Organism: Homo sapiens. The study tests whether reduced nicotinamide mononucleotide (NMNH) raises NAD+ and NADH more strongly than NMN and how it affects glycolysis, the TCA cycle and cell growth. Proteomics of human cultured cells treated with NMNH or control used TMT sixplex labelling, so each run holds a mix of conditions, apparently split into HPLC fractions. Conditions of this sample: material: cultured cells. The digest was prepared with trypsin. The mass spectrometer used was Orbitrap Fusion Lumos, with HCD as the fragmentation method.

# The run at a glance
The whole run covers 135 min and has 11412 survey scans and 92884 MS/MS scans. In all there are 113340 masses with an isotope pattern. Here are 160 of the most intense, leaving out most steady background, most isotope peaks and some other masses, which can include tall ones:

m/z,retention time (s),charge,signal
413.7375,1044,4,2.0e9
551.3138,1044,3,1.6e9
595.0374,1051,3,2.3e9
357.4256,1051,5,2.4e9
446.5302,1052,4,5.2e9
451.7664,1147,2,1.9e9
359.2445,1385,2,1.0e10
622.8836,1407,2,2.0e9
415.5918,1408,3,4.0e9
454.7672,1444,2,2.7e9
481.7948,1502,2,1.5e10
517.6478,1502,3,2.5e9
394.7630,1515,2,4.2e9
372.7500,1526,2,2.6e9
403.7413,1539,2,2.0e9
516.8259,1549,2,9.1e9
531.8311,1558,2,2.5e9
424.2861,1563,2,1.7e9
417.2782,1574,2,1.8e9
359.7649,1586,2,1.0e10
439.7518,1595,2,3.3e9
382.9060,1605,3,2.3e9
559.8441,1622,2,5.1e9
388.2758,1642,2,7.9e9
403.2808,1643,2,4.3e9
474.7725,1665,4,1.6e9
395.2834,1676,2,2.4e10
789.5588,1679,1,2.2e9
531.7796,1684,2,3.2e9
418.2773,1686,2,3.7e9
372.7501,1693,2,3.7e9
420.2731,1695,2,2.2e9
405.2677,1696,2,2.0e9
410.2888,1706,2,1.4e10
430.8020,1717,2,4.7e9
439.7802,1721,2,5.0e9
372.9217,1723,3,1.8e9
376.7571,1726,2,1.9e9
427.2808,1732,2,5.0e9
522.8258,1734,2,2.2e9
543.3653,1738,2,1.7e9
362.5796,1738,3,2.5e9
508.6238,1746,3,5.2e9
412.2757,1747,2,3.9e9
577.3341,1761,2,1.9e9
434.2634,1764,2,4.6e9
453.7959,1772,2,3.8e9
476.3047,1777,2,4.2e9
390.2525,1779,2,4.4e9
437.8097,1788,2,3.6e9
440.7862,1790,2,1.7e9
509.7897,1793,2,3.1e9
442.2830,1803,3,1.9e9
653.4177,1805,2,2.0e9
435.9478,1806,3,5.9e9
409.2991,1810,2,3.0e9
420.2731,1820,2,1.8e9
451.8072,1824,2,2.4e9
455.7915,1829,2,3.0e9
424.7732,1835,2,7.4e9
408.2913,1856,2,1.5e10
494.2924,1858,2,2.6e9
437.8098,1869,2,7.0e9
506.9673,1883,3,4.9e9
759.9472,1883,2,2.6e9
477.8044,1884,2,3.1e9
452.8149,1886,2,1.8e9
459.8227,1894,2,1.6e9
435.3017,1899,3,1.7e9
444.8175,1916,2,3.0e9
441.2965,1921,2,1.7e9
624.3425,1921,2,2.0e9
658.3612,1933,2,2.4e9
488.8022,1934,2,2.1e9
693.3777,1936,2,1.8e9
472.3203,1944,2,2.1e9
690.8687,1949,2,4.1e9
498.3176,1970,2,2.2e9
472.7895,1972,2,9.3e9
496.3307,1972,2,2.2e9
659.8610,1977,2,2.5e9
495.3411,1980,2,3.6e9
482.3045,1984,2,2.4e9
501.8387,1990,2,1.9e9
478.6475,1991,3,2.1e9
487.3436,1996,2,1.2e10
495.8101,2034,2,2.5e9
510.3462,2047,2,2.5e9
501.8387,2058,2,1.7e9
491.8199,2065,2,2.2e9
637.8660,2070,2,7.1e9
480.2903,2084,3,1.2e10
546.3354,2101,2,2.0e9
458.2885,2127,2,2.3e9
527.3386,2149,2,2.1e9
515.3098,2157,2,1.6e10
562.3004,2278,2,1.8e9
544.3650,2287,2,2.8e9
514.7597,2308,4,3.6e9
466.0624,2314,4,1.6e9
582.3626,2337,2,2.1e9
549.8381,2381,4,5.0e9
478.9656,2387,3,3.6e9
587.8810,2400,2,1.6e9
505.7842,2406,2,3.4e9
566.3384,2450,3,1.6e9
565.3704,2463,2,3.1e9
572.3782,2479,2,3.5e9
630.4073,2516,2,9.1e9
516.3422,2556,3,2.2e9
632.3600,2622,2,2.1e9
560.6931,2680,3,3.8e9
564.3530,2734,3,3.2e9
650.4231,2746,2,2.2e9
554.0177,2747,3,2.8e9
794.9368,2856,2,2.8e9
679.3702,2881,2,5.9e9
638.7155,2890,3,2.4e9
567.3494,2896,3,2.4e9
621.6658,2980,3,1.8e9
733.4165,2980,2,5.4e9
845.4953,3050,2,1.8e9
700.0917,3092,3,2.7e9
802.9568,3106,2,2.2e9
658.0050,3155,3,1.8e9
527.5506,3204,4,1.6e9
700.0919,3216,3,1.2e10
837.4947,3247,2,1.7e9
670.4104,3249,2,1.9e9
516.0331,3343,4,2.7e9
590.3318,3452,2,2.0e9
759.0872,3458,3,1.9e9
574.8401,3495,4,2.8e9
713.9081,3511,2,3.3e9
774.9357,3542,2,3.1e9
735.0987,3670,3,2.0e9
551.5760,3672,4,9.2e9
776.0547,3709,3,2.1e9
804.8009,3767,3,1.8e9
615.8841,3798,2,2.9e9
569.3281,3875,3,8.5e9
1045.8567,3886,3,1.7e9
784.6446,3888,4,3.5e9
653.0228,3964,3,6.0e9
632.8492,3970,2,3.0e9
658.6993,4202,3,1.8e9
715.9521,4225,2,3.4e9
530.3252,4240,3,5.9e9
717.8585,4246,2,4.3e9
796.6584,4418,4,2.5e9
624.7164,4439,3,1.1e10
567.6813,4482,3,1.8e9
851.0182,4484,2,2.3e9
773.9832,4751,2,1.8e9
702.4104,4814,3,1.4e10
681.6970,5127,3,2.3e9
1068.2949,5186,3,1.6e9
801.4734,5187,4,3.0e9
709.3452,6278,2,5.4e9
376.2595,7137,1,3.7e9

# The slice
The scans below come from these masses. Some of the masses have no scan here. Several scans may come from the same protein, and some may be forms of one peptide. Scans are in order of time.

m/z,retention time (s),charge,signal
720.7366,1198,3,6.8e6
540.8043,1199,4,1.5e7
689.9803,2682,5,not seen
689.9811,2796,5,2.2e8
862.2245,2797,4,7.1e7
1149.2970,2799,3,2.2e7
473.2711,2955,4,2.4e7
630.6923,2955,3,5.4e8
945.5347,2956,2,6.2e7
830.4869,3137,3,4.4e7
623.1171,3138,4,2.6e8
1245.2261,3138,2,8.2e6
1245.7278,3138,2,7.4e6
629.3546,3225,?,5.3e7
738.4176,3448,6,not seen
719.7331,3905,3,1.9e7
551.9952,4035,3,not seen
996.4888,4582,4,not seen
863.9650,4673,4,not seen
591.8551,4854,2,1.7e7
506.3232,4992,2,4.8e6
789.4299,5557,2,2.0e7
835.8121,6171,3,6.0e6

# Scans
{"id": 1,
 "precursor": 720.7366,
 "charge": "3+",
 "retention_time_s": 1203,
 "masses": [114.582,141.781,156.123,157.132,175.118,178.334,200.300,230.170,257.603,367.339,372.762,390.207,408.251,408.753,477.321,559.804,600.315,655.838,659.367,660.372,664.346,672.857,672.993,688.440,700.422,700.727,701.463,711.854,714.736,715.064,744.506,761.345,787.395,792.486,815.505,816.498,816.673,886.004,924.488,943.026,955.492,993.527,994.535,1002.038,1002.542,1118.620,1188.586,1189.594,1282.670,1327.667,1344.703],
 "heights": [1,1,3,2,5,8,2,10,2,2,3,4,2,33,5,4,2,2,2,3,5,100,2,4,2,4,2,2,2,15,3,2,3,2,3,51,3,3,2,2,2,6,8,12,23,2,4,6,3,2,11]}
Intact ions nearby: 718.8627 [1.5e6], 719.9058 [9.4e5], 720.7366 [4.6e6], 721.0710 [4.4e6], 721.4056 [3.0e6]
Explained peaks:
- 672.857: y9^2+
- 816.498: b3
- 408.753: b3^2+
- 715.064: precursor-NH3^3+
- 1344.703: y9
- 230.170: cleaved tag
- 175.118: y1
- 664.346: y9-NH3^2+
- 559.804: y7^2+
- 390.207: y3
- 886.004: b9^2+
- 787.395: y11^2+
- 761.345: y6
- 714.736: precursor-H2O^3+
- 1327.667: y9-NH3
- 1118.620: y7
- 943.026: b10^2+
- 700.422: b6^2+
- 701.463: b2
Match: [+229.1629]-K[+229.1629]NDPEK[+229.1629]QNENTR
Confidence in the match: 99%
Protein: Protein SCAF11 (SCAF11, Q99590)

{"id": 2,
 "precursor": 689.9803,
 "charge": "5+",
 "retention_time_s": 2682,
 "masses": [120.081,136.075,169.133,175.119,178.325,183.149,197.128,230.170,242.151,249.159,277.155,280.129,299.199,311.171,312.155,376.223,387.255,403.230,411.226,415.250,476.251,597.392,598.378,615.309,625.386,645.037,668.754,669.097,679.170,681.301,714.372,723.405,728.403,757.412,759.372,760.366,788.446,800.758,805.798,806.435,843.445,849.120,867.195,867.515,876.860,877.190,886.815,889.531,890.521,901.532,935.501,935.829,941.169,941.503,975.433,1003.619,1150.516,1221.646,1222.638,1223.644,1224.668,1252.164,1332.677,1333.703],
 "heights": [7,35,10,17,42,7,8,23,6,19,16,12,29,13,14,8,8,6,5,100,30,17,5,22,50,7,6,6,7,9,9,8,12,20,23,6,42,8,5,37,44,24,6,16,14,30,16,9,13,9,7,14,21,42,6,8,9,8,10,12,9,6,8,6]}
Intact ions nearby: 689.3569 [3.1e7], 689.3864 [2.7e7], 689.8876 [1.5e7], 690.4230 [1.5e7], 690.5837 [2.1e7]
Explained peaks:
- 415.250: b2
- 625.386: b4
- 941.503: y20^3+ 13C
- 788.446: b5
- 806.435: y17^3+
- 136.075: Imm-Y
- 476.251: int(IQFS)
- 849.120: y18^3+
- 230.170: cleaved tag
- 759.372: y7
- 941.169: y20^3+
- 757.412: y16^3+
- 249.159: int(IY-CO)
- 597.392: a4
- 175.119: y1
- 886.815: y19^3+
- 277.155: int(IY)
- 728.403: y15^3+
- 901.532: b6
- 387.255: a2
- 723.405: y11^2+
- 120.081: Imm-F
- 242.151: int(IQ)
Match: [+229.1629]-GQPIYIQFSNHK[+229.1629]ELK[+229.1629]TDSSPNQAR
Confidence in the match: 90%
Protein: Polypyrimidine tract-binding protein 1 (PTBP1, P26599)

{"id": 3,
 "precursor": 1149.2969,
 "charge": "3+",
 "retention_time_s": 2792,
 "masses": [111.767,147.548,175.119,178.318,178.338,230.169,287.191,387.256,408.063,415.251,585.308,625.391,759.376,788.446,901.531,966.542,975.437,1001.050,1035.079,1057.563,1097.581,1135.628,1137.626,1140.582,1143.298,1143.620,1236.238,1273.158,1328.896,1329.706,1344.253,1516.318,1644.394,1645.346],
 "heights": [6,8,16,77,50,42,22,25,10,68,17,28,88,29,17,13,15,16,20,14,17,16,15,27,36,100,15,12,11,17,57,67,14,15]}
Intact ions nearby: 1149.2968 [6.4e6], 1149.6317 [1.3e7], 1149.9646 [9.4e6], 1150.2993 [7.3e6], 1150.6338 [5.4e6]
The same neutral mass as scan 2, in a different charge state, but 2 min later. Recurring here: scan 2's b2, b4, b5, b6, y1 and y7.
Explained peaks:
- 1143.620: precursor-NH3^3+
- 759.376: y7
- 415.251: b2
- 1516.318: y22^2+
- 1344.253: b17^2+
- 230.169: cleaved tag
- 1143.298: precursor-H2O^3+
- 788.446: b5
- 625.391: b4
- 387.256: a2
- 287.191: b1
- 1035.079: y14^2+
- 1329.706: y19^2+
- 901.531: b6
- 585.308: y5
- 175.119: y1
- 1135.628: y16^2+
- 1001.050: b13^2+
- 975.437: y9
- 1236.238: b15^2+
- 966.542: y13^2+
- 1273.158: y18^2+
Match: [+229.1629]-GQPIYIQFSNHK[+229.1629]ELK[+229.1629]TDSSPNQAR
Confidence in the match: 99%
Protein: Polypyrimidine tract-binding protein 1 (PTBP1, P26599)

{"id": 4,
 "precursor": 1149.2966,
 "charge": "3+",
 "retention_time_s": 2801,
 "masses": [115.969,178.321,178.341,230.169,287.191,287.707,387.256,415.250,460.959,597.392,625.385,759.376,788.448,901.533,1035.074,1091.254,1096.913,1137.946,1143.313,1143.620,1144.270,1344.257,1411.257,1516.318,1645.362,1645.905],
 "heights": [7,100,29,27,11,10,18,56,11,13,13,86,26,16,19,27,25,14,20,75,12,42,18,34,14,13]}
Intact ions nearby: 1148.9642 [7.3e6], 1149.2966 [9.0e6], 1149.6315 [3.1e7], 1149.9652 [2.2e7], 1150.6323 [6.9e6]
Same precursor as scan 3 and at about the same time. The peaks in common include scan 3's b2, b4, b5, b6, b17^2+, y7, y14^2+ and y22^2+.
Explained peaks:
- 759.376: y7
- 1143.620: precursor-NH3^3+
- 415.250: b2
- 1344.257: b17^2+
- 1516.318: y22^2+
- 230.169: cleaved tag
- 788.448: b5
- 1035.074: y14^2+
- 387.256: a2
- 1411.257: y20^2+
- 901.533: b6
- 625.385: b4
- 597.392: a4
- 287.191: b1
Match: [+229.1629]-GQPIYIQFSNHK[+229.1629]ELK[+229.1629]TDSSPNQAR
Confidence in the match: 90%
Protein: Polypyrimidine tract-binding protein 1 (PTBP1, P26599)

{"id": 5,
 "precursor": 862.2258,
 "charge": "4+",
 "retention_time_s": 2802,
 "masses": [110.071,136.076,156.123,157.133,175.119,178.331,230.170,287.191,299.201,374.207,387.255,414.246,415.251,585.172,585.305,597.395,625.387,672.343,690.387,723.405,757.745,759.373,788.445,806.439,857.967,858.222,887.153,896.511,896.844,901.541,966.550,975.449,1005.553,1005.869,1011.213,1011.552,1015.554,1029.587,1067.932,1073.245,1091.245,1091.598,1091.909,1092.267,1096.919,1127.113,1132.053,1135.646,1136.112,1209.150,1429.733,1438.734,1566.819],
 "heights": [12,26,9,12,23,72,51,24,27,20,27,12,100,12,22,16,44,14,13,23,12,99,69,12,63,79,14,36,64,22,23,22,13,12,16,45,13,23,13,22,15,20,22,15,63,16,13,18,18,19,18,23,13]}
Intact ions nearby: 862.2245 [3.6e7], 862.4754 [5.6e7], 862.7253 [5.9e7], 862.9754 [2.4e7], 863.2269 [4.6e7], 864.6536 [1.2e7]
Same neutral mass as scan 3, at another charge and at about the same time. Recurring here: that scan's b4, b5, b6, y1, y5, y7, y9 and y13^2+.
Explained peaks:
- 415.251: b2
- 759.373: y7
- 858.222: precursor-NH3^4+ 13C
- 788.445: b5
- 896.844: b17^3+ 13C
- 857.967: precursor-NH3^4+
- 230.170: cleaved tag
- 1011.552: y22^3+ 13C
- 625.387: b4
- 896.511: b17^3+
- 387.255: a2
- 136.076: Imm-Y
- 287.191: b1
- 1029.587: b7
- 966.550: y13^2+
- 175.119: y1
- 723.405: y11^2+
- 585.305: y5
- 975.449: y9
- 901.541: b6
- 374.207: int(PIY)
- 1209.150: y17^2+
- 597.395: a4
- 1127.113: y16-NH3^2+
- 1011.213: y22^3+
- 1091.245: b23^3+
- 672.343: y6
- 690.387: y14^3+
- 806.439: y17^3+
- 110.071: Imm-H
Match: [+229.1629]-GQPIYIQFSNHK[+229.1629]ELK[+229.1629]TDSSPNQAR
Confidence in the match: 99%
Protein: Polypyrimidine tract-binding protein 1 (PTBP1, P26599)

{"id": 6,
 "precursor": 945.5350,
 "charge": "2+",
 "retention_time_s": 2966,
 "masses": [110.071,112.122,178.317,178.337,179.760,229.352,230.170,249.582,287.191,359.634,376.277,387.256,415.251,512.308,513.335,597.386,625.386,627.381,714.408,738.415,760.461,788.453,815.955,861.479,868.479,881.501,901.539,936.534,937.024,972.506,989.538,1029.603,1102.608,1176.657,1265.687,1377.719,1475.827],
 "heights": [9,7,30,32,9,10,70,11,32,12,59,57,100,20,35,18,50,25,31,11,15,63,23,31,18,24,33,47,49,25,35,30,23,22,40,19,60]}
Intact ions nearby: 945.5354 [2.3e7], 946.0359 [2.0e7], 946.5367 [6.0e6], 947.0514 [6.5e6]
Compared with scan 2, the neutral mass is about 1555.81 Da lighter. Recurring here: scan 2's b2, b4, b5 and b6.
Explained peaks:
- 415.251: b2
- 230.170: cleaved tag
- 788.453: b5
- 1475.827: y10
- 376.277: y1
- 387.256: a2
- 625.386: b4
- 937.024: precursor-NH3^2+
- 936.534: precursor-H2O^2+
- 1265.687: y8
- 989.538: y6
- 513.335: y2
- 901.539: b6
- 287.191: b1
- 861.479: y5
- 714.408: y4
- 1029.603: b7
- 972.506: y6-NH3
- 627.381: y3
- 1102.608: y7
- 1176.657: b8
- 512.308: b3
- 1377.719: b10
- 760.461: a5
- 738.415: y10^2+
- 110.071: Imm-H
Match: [+229.1629]-GQPIYIQFSNHK[+229.1629]
Confidence in the match: 99%
Protein: Polypyrimidine tract-binding protein 1 (PTBP1, P26599)

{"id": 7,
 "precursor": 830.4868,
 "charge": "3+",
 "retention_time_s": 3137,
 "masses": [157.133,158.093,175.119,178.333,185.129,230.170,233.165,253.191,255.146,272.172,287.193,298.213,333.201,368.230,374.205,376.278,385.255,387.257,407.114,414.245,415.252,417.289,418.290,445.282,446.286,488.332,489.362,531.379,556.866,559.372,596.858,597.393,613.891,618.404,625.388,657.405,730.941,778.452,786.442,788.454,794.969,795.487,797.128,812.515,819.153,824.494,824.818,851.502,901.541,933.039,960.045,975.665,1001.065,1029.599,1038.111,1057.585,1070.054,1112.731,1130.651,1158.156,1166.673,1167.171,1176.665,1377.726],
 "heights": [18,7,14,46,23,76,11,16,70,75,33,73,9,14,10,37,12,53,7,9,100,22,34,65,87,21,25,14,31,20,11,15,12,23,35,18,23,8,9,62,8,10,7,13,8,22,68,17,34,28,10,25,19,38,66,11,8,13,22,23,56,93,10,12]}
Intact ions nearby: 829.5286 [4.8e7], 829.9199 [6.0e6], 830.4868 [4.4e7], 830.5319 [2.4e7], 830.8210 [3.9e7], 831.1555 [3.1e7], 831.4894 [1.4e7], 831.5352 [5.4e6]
Relative to scan 6, the neutral mass is about 599.38 Da heavier. The peaks in common include that scan's b1, b2, b4, b5, b6, b7, b8 and y1. Moved by the same mass, divided by the ion's charge: that scan's y2 to 1112.731 (y5 here), y10^2+ to 1038.111 (y13^2+ here).
Explained peaks:
- 415.252: b2
- 230.170: cleaved tag
- 824.818: precursor-NH3^3+
- 1038.111: y13^2+
- 788.454: b5
- 387.257: a2
- 1029.599: b7
- 376.278: y1
- 625.388: b4
- 901.541: b6
- 287.193: b1
- 556.866: y5^2+
- 933.039: y11^2+
- 489.362: y2
- 975.665: y4
- 730.941: y8^2+
- 618.404: y3
- 824.494: precursor-H2O^3+
- 488.332: y4^2+
- 1001.065: b13^2+
- 657.405: y7^2+
- 851.502: y10^2+
- 597.393: a4
- 1112.731: y5
- 613.891: y6^2+
- 1176.665: b8
- 794.969: y9^2+
Match: [+229.1629]-GQPIYIQFSNHK[+229.1629]ELK[+229.1629]
Confidence in the match: 99%
Protein: Polypyrimidine tract-binding protein 1 (PTBP1, P26599)

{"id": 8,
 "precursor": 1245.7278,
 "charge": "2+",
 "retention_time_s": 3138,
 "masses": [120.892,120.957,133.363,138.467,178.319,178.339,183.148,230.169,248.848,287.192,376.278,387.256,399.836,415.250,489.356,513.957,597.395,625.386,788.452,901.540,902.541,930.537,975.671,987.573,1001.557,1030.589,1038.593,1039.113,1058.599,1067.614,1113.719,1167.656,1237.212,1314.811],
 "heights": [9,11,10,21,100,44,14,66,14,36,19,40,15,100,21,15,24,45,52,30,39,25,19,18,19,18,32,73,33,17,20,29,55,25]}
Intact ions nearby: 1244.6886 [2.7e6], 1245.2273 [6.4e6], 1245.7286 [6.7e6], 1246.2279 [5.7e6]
Explained peaks:
- 415.250: b2
- 230.169: cleaved tag
- 788.452: b5
- 625.386: b4
- 387.256: a2
- 902.541: b6 13C
- 287.192: b1
- 901.540: b6
- 597.395: a4
- 489.356: y2
- 376.278: y1
- 975.671: y4
Match: [+229.1629]-GQPIYIQFSNHK[+229.1629]ELK[+229.1629] isolated at M+1
Confidence in the match: 95%
Protein: Polypyrimidine tract-binding protein 1 (PTBP1, P26599)

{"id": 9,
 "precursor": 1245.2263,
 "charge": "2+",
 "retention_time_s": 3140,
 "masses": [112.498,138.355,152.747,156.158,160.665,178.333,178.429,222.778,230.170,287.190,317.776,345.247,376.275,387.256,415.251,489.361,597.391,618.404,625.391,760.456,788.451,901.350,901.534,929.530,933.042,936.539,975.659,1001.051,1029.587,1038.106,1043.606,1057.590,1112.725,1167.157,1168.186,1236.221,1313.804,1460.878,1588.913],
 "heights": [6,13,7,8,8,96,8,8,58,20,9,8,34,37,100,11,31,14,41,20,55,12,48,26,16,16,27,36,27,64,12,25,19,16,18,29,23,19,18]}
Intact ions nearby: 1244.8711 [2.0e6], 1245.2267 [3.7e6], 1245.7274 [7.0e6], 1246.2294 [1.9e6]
The same neutral mass as scan 7, at another charge and at about the same time. Shared peaks include that scan's b13^2+, y1, y2, y3, y4, y5, y11^2+ and y13^2+.
Explained peaks:
- 415.251: b2
- 1038.106: y13^2+
- 230.170: cleaved tag
- 788.451: b5
- 901.534: b6
- 625.391: b4
- 387.256: a2
- 1001.051: b13^2+
- 376.275: y1
- 597.391: a4
- 1236.221: precursor-H2O^2+
- 975.659: y4
- 1029.587: b7
- 1057.590: b14^2+
- 1313.804: y7
- 760.456: a5
- 287.190: b1
- 1460.878: y8
- 1112.725: y5
- 1588.913: y9
- 936.539: b12^2+
- 933.042: y11^2+
- 618.404: y3
- 489.361: y2
Match: [+229.1629]-GQPIYIQFSNHK[+229.1629]ELK[+229.1629]
Confidence in the match: 99%
Protein: Polypyrimidine tract-binding protein 1 (PTBP1, P26599)

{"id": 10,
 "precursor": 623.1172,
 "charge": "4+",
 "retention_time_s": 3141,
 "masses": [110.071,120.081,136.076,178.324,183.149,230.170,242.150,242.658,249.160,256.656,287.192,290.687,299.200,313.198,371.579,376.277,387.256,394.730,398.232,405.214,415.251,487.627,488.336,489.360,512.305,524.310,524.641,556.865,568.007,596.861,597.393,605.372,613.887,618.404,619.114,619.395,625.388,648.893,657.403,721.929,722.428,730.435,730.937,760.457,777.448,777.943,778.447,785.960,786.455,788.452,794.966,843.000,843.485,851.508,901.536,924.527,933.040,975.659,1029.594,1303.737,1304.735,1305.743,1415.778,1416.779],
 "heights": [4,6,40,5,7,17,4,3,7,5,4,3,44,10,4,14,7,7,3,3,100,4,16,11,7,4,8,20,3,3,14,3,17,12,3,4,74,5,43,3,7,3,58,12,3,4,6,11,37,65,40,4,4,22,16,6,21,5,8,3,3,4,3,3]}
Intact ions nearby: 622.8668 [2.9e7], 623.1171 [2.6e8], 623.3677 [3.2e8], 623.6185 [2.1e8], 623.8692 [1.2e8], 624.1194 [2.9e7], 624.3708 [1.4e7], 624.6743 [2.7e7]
Same neutral mass as scan 7, at another charge and at about the same time. Shared peaks include that scan's y4^2+, y5^2+, y6^2+, y7^2+, y8^2+, y9^2+, y10^2+ and y11^2+.
Explained peaks:
- 415.251: b2
- 625.388: b4
- 788.452: b5
- 730.937: y8^2+
- 657.403: y7^2+
- 136.076: Imm-Y
- 794.966: y9^2+
- 786.455: y9-NH3^2+
- 851.508: y10^2+
- 933.040: y11^2+
- 556.865: y5^2+
- 613.887: y6^2+
- 230.170: cleaved tag
- 488.336: y4^2+
- 901.536: b6
- 376.277: y1
- 597.393: a4
- 618.404: y3
- 760.457: a5
- 785.960: y9-H2O^2+
- 489.360: y2
- 1029.594: b7
- 512.305: b3
- 387.256: a2
- 722.428: y8-NH3^2+
- 120.081: Imm-F
- 924.527: y11-NH3^2+
- 975.659: y4
- 648.893: y7-NH3^2+
- 287.192: b1
- 487.627: y8^3+
- 371.579: y5^3+
- 242.150: int(IQ)
- 110.071: Imm-H
- 843.000: y10-NH3^2+
- 568.007: y10^3+
- 721.929: y8-H2O^2+
- 605.372: y6-NH3^2+
- 405.214: int(YIQ)
Match: [+229.1629]-GQPIYIQFSNHK[+229.1629]ELK[+229.1629]
Confidence in the match: 99%
Protein: Polypyrimidine tract-binding protein 1 (PTBP1, P26599)

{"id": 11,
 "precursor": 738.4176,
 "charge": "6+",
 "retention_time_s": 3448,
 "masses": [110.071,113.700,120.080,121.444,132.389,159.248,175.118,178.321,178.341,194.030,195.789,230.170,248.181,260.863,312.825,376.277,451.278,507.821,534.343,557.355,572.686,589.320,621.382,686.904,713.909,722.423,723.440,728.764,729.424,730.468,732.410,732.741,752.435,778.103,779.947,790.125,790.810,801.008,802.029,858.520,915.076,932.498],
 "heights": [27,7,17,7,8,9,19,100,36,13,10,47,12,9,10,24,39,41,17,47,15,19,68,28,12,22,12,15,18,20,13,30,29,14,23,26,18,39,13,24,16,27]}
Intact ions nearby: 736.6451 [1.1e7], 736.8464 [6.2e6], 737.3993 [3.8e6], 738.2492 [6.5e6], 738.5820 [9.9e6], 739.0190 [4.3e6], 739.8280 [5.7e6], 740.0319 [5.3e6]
Explained peaks:
- 621.382: b7^2+
- 230.170: cleaved tag
- 557.355: b6^2+
- 507.821: b5^2+
- 451.278: b4^2+
- 801.008: y10^2+
- 752.435: y16^3+
- 686.904: b8^2+
- 110.071: Imm-H
- 790.125: y17^3+
- 858.520: y11^2+
- 722.423: b9^2+
- 175.118: y1
- 534.343: y10^3+
- 915.076: y12^2+
- 728.764: y15^3+
- 572.686: y11^3+
- 713.909: b9-NH3^2+
Match: [+229.1629]-K[+229.1629]ENALVQMADGNQAQLAMSHLN[+0.9840]GHK[+229.1629]LHGK[+229.1629]PIR isolated at M+1
Confidence in the match: 70%
Also possible: [+229.1629]-K[+229.1629]ENALVQMADGNQAQLAMSHLNGHK[+229.1629]LHGK[+229.1629]PIR isolated at M+2 (15%); another sequence or form (15%)
Protein: Polypyrimidine tract-binding protein 1 (PTBP1, P26599)

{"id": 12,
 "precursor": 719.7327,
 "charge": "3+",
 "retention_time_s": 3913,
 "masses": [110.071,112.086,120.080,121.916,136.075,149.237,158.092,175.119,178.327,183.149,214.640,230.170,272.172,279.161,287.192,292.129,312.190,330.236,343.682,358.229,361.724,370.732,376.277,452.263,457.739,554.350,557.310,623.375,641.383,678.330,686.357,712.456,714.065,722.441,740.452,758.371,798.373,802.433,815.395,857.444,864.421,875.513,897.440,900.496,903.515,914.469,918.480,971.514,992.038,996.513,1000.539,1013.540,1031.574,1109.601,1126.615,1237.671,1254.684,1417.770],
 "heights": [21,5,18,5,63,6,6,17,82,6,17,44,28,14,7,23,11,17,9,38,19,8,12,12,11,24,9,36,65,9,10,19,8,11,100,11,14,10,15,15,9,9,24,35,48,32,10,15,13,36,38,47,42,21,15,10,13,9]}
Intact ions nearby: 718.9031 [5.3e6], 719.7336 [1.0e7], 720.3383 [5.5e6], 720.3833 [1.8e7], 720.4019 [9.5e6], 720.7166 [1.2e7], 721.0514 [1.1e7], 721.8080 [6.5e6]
Explained peaks:
- 740.452: b6
- 641.383: b5
- 136.075: Imm-Y
- 903.515: b7
- 1013.540: y8
- 230.170: cleaved tag
- 1031.574: b8
- 358.229: b2
- 623.375: b5-H2O
- 996.513: y8-NH3
- 900.496: y15^2+
- 914.469: y7
- 272.172: y2
- 897.440: y7-NH3
- 554.350: b4
- 292.129: int(YQ)
- 1109.601: y9-NH3
- 712.456: a6
- 214.640: y3^2+
- 330.236: a2
- 175.119: y1
- 815.395: y6
- 1126.615: y9
- 798.373: y6-NH3
- 279.161: y4^2+
- 1254.684: y10
- 992.038: b16^2+
- 722.441: b6-H2O
- 457.739: y7^2+
- 686.357: y5
- 802.433: y13^2+
- 1237.671: y10-NH3
- 875.513: a7
- 343.682: y5^2+
- 557.310: y4
- 714.065: precursor-NH3^3+
- 287.192: b1
- 158.092: y1-NH3
- 112.086: Imm-R-NH3
Match: [+229.1629]-GAPVSVYQIVVEEERPR
Confidence in the match: 99%
Protein: Receptor-type tyrosine-protein phosphatase mu (PTPRM, P28827)

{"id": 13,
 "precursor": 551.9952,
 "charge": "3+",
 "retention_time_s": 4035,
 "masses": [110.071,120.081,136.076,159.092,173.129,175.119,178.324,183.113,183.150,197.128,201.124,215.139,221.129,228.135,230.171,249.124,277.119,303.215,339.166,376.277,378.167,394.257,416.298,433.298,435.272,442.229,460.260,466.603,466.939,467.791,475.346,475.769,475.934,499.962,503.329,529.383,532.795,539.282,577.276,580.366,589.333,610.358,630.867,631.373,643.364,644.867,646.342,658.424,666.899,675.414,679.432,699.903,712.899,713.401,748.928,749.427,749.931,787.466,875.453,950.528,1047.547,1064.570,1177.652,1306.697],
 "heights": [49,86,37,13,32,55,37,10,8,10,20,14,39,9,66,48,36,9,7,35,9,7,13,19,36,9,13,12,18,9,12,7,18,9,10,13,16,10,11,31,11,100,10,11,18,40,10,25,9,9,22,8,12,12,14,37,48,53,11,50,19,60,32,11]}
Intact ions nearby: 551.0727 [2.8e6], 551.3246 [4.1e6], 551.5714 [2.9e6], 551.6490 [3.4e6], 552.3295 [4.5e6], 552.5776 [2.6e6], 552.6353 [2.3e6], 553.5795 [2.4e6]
Explained peaks:
- 610.358: b7^2+
- 120.081: Imm-F
- 230.171: cleaved tag
- 175.119: y1
- 435.272: y3
- 666.899: b8^2+
- 467.791: b4^2+
- 394.257: b3^2+
Match: [+229.1629]-AK[+229.1629]EFVADIFR
Confidence in the match: 99%
Protein: DDB1- and CUL4-associated factor 15 (DCAF15, Q66K64)

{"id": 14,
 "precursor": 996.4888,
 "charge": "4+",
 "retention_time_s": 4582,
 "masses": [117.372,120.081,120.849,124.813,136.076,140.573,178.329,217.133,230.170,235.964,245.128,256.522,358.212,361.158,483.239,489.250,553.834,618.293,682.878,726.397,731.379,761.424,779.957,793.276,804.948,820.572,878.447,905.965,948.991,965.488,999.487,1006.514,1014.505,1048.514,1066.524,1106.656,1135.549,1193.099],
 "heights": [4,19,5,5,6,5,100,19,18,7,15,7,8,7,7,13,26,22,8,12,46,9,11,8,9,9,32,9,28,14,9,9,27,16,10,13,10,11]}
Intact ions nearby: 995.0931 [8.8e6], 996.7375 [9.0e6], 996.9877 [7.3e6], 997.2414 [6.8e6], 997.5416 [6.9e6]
Explained peaks:
- 731.379: b5
- 878.447: b6
- 948.991: y15^2+
- 1014.505: y16^2+
- 553.834: y6^2+
- 618.293: b4
- 217.133: int(PF-CO)
- 120.081: Imm-F
- 230.170: cleaved tag
- 1048.514: b8-H2O
- 245.128: int(PF)
- 965.488: b7
- 489.250: b3
- 1106.656: y6
- 1193.099: y19^2+
- 1066.524: b8
- 761.424: y11^2+
- 820.572: y3
- 804.948: y12^2+
- 1006.514: y25^3+
- 358.212: int(PFI)
- 361.158: int(TC[+57.0215]V)
Match: [+229.1629]-GSDELFSTC[+57.0215]VTNGPFIMSSNSASAAN[+0.9840]GNDSK[+229.1629]K[+229.1629] isolated at M+1
Confidence in the match: 90%
Protein: Polypyrimidine tract-binding protein 1 (PTBP1, P26599)

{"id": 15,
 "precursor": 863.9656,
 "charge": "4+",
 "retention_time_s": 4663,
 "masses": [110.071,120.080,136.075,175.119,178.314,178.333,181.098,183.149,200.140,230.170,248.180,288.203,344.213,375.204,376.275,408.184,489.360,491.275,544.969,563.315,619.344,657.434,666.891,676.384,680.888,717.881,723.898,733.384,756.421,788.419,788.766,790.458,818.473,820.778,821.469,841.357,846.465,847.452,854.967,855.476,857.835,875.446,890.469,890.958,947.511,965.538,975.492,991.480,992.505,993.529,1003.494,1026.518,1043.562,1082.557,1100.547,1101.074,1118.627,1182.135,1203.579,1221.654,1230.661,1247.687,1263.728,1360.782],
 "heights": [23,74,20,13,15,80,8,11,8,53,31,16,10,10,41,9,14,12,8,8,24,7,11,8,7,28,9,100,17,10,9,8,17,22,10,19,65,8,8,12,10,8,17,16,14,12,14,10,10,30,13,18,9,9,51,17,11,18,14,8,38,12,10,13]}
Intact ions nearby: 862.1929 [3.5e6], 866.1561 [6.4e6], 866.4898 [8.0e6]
Explained peaks:
- 733.384: b4
- 120.080: Imm-F
- 846.465: b5
- 230.170: cleaved tag
- 376.275: y1
- 1230.661: y21^2+
- 993.529: b6
- 619.344: b3
- 110.071: Imm-H
- 820.778: y21^3+
- 1182.135: y20^2+
- 818.473: a5
- 947.511: y15^2+
- 489.360: y2
- 965.538: a6
- 491.275: b2
- 788.419: y20^3+
- 344.213: b1
- 375.204: int(NIF)
- 1221.654: y21-H2O^2+
Match: [+229.1629]-NFQNIFPPSATLHLSNIPPSVSEEDLK[+229.1629]
Confidence in the match: 90%
Protein: Polypyrimidine tract-binding protein 1 (PTBP1, P26599)

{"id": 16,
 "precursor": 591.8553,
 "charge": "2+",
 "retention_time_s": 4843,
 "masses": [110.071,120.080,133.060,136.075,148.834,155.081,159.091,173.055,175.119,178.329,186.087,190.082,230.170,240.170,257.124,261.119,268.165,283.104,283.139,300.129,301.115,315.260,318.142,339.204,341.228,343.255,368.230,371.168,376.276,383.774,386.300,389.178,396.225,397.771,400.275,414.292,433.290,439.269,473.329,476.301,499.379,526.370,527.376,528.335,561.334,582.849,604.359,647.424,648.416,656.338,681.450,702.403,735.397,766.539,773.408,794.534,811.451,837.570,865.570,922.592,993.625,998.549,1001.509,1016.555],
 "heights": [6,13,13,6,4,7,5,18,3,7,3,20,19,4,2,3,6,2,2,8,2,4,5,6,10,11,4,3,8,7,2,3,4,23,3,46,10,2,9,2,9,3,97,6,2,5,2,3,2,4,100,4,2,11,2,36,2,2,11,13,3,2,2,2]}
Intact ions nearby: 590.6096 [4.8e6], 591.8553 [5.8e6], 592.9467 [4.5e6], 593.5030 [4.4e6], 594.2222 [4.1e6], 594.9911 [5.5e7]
Explained peaks:
- 681.450: b5
- 527.376: b3
- 414.292: b2
- 794.534: b6
- 190.082: y2
- 230.170: cleaved tag
- 173.055: y2-NH3
- 133.060: y1
- 922.592: b8
- 865.570: b7
- 343.255: b1
- 766.539: a6
- 499.379: a3
- 300.129: y4-H2O
- 155.081: int(PG)
- 268.165: int(IPG)
- 339.204: int(AIPG)
- 582.849: precursor-H2O^2+
- 318.142: y4
- 315.260: a1
- 396.225: int(PGLAG)
- 656.338: y8
- 261.119: y3
- 993.625: b9
- 389.178: y5
- 186.087: int(GAG)
- 257.124: int(AGAG)
- 301.115: y4-NH3
- 386.300: a2
Match: [+229.1629]-IAIPGLAGAGN
Confidence in the match: 99%
Protein: Polypyrimidine tract-binding protein 1 (PTBP1, P26599)

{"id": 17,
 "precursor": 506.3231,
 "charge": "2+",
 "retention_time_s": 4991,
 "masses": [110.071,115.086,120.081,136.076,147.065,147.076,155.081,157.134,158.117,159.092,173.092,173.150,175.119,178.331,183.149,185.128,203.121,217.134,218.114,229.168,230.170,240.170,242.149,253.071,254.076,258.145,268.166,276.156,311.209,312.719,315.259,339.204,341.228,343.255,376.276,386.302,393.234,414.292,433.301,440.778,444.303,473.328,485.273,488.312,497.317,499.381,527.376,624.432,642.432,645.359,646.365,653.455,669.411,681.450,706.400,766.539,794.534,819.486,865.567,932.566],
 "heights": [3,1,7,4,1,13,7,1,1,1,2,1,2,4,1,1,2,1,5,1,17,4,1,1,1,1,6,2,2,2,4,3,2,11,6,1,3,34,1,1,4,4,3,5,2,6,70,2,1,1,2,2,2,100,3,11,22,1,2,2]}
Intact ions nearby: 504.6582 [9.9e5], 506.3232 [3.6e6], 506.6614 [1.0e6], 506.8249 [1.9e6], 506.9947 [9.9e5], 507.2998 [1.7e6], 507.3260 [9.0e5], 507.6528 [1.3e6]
Compared with scan 16, this peptide measures about 171.06 Da lighter. Recurring here: that scan's b1, b2, b3, b5, b6 and b7. Moved by the same mass: that scan's y4 to 147.076 (y2 here), y5 to 218.114 (y3 here), y8 to 485.273 (y6 here).
Explained peaks:
- 681.450: b5
- 527.376: b3
- 414.292: b2
- 794.534: b6
- 230.170: cleaved tag
- 147.076: y2
- 343.255: b1
- 766.539: a6
- 155.081: int(PG)
- 268.166: int(IPG)
- 499.381: a3
- 218.114: y3
- 315.259: a1
- 485.273: y6
- 339.204: int(AIPG)
- 653.455: a5
- 865.567: b7
- 497.317: precursor-H2O^2+
- 624.432: b4
- 185.128: int(AI)
- 242.149: int(GLA)
- 157.134: int(AI-CO)
Match: [+229.1629]-IAIPGLAGA
Confidence in the match: 99%
Protein: Polypyrimidine tract-binding protein 1 (PTBP1, P26599)

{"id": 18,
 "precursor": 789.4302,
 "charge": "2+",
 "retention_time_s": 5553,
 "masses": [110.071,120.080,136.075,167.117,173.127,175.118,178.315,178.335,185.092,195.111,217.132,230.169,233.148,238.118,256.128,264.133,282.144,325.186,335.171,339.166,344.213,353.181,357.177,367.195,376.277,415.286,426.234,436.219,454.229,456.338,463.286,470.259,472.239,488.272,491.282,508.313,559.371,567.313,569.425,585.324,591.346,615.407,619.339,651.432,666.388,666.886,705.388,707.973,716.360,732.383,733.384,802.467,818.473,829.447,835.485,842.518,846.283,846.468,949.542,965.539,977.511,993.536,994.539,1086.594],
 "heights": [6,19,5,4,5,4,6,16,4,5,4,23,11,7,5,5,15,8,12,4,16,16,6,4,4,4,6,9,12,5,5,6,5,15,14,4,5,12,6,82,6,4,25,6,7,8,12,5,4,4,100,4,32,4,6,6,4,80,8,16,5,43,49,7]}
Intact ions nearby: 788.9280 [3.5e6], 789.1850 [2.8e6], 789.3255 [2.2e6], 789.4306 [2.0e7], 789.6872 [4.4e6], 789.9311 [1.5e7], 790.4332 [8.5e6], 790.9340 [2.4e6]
Compared with scan 15, this peptide measures about 1874.99 Da lighter. Shared peaks include that scan's b1, b2, b3, b4, b5 and b6.
Explained peaks:
- 733.384: b4
- 585.324: y6
- 846.468: b5
- 994.539: b6 13C
- 993.536: b6
- 818.473: a5
- 619.339: b3
- 230.169: cleaved tag
- 120.080: Imm-F
- 344.213: b1
- 965.539: a6
- 353.181: int(PPSA)
- 282.144: int(PPS)
- 488.272: y5
- 491.282: b2
- 567.313: y6-H2O
- 454.229: int(PPSAT)
- 705.388: a4
- 233.148: y2
- 238.118: int(PSA-H2O)
- 357.177: int(PSAT)
- 470.259: y5-H2O
- 591.346: a3
- 264.133: int(PPS-H2O)
- 256.128: int(PSA)
- 463.286: a2
- 195.111: int(PP)
- 716.360: b4-NH3
- 185.092: int(PS)
- 829.447: b5-NH3
- 167.117: int(PP-CO)
Match: [+229.1629]-NFQNIFPPSATL
Confidence in the match: 99%
Protein: Polypyrimidine tract-binding protein 1 (PTBP1, P26599) (or a close relative)

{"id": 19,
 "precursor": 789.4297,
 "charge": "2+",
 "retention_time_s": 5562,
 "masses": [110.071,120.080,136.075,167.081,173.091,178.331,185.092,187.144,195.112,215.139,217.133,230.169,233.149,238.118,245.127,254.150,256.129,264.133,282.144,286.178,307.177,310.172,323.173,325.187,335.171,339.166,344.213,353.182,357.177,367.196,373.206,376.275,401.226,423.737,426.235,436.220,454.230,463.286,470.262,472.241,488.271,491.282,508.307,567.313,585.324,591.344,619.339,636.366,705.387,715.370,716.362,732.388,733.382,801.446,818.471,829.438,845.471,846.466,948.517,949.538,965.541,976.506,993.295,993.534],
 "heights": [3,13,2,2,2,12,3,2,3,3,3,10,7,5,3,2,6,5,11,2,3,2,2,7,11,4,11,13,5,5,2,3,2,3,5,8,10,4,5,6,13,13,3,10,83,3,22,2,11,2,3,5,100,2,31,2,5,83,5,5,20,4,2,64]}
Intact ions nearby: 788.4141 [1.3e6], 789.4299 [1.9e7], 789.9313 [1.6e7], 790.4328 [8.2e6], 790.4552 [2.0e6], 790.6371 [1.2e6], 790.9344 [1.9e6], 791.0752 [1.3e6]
The same precursor as scan 18 and at about the same time. Recurring here: scan 18's b2, b3, b4, b5, b6, y2, y5 and y6.
Explained peaks:
- 733.382: b4
- 846.466: b5
- 585.324: y6
- 993.534: b6
- 818.471: a5
- 619.339: b3
- 965.541: a6
- 488.271: y5
- 353.182: int(PPSA)
- 120.080: Imm-F
- 491.282: b2
- 344.213: b1
- 705.387: a4
- 282.144: int(PPS)
- 567.313: y6-H2O
- 454.230: int(PPSAT)
- 230.169: cleaved tag
- 233.149: y2
- 256.129: int(PSA)
- 845.471: y8
- 357.177: int(PSAT)
- 264.133: int(PPS-H2O)
- 238.118: int(PSA-H2O)
- 732.388: y7
- 470.262: y5-H2O
- 463.286: a2
- 976.506: b6-NH3
- 591.344: a3
- 195.112: int(PP)
- 217.133: int(FP-CO)
- 245.127: int(FP)
- 185.092: int(PS)
- 716.362: b4-NH3
- 215.139: y2-H2O
- 829.438: b5-NH3
- 173.091: int(AT)
- 167.081: int(PS-H2O)
- 373.206: y4-H2O
- 286.178: y3-H2O
- 715.370: b4-H2O
Match: [+229.1629]-NFQNIFPPSATL
Confidence in the match: 99%
Protein: Polypyrimidine tract-binding protein 1 (PTBP1, P26599) (or a close relative)

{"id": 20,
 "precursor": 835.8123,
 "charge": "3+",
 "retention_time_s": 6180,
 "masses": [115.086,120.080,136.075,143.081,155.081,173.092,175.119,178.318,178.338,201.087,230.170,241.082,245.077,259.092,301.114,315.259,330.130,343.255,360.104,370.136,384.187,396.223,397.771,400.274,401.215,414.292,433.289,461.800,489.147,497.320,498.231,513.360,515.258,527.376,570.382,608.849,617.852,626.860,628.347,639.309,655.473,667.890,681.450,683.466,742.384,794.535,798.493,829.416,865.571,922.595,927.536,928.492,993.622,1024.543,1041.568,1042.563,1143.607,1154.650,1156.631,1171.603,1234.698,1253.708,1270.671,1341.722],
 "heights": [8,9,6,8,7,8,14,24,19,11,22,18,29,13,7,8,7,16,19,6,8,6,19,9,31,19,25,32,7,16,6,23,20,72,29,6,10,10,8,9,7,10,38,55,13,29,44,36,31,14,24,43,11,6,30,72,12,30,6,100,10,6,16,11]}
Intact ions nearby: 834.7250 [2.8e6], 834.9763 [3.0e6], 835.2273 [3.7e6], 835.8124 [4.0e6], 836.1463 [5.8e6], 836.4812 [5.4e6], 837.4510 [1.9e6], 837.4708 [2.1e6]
Explained peaks:
- 527.376: b3
- 928.492: y8
- 681.450: b5
- 829.416: y7
- 401.215: y3
- 865.571: b7
- 1041.568: y9
- 1154.650: y10
- 794.535: b6
- 230.170: cleaved tag
- 515.258: y4
- 414.292: b2
- 343.255: b1
- 175.119: y1
- 922.595: b8
- 742.384: y6
- 993.622: b9
- 1234.698: b12-H2O
- 315.259: a1
- 384.187: y3-NH3
- 628.347: y5
- 301.114: int(GAGN[+0.9840])
- 498.231: y4-NH3
- 1024.543: y9-NH3
- 396.223: int(PGLAG)
Match: [+229.1629]-IAIPGLAGAGN[+0.9840]SVLLVSNLNPER
Confidence in the match: 40%
Also possible: another sequence or form (60%)
Protein: Polypyrimidine tract-binding protein 1 (PTBP1, P26599), if the peptide is right

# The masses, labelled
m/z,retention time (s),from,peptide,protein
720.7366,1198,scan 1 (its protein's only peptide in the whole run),[+229.1629]-K[+229.1629]NDPEK[+229.1629]QNENTR,SCAF11 (rests on one peptide)
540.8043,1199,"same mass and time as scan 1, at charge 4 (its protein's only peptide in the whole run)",[+229.1629]-K[+229.1629]NDPEK[+229.1629]QNENTR,SCAF11 (rests on one peptide)
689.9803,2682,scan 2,[+229.1629]-GQPIYIQFSNHK[+229.1629]ELK[+229.1629]TDSSPNQAR,PTBP1
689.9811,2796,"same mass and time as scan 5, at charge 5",[+229.1629]-GQPIYIQFSNHK[+229.1629]ELK[+229.1629]TDSSPNQAR,PTBP1
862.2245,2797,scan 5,[+229.1629]-GQPIYIQFSNHK[+229.1629]ELK[+229.1629]TDSSPNQAR,PTBP1
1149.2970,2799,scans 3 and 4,[+229.1629]-GQPIYIQFSNHK[+229.1629]ELK[+229.1629]TDSSPNQAR,PTBP1
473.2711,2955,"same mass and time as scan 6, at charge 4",[+229.1629]-GQPIYIQFSNHK[+229.1629],PTBP1
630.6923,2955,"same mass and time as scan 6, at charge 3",[+229.1629]-GQPIYIQFSNHK[+229.1629],PTBP1
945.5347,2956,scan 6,[+229.1629]-GQPIYIQFSNHK[+229.1629],PTBP1
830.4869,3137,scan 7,[+229.1629]-GQPIYIQFSNHK[+229.1629]ELK[+229.1629],PTBP1
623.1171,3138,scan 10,[+229.1629]-GQPIYIQFSNHK[+229.1629]ELK[+229.1629],PTBP1
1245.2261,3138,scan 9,[+229.1629]-GQPIYIQFSNHK[+229.1629]ELK[+229.1629],PTBP1
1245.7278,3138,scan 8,[+229.1629]-GQPIYIQFSNHK[+229.1629]ELK[+229.1629] isolated at M+1,PTBP1
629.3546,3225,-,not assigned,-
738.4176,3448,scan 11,[+229.1629]-K[+229.1629]ENALVQMADGNQAQLAMSHLN[+0.9840]GHK[+229.1629]LHGK[+229.1629]PIR isolated at M+1 (uncertain),PTBP1
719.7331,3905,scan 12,[+229.1629]-GAPVSVYQIVVEEERPR,PTPRM
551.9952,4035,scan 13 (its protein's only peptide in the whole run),[+229.1629]-AK[+229.1629]EFVADIFR,DCAF15 (rests on one peptide)
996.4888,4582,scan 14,[+229.1629]-GSDELFSTC[+57.0215]VTNGPFIMSSNSASAAN[+0.9840]GNDSK[+229.1629]K[+229.1629] isolated at M+1,PTBP1
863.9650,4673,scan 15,[+229.1629]-NFQNIFPPSATLHLSNIPPSVSEEDLK[+229.1629],PTBP1
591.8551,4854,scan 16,[+229.1629]-IAIPGLAGAGN,PTBP1
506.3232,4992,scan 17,[+229.1629]-IAIPGLAGA,PTBP1
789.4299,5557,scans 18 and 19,[+229.1629]-NFQNIFPPSATL,PTBP1 (or a close relative)
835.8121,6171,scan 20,[+229.1629]-IAIPGLAGAGN[+0.9840]SVLLVSNLNPER (only a guess),"PTBP1, if the peptide is right"

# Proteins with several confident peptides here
- Scans 2, 3, 4, 5, 6, 7, 8, 9, 10, 11, 14, 15, 16, 17, 18 and 19: 9 peptides of Polypyrimidine tract-binding protein 1 (PTBP1, P26599). These scans cover residues 15-46, 123-146, 352-362, 400-431 and 471-497 of its 557 residues. 1 of the peptides could also come from a close relative. Scan 20 may belong here too.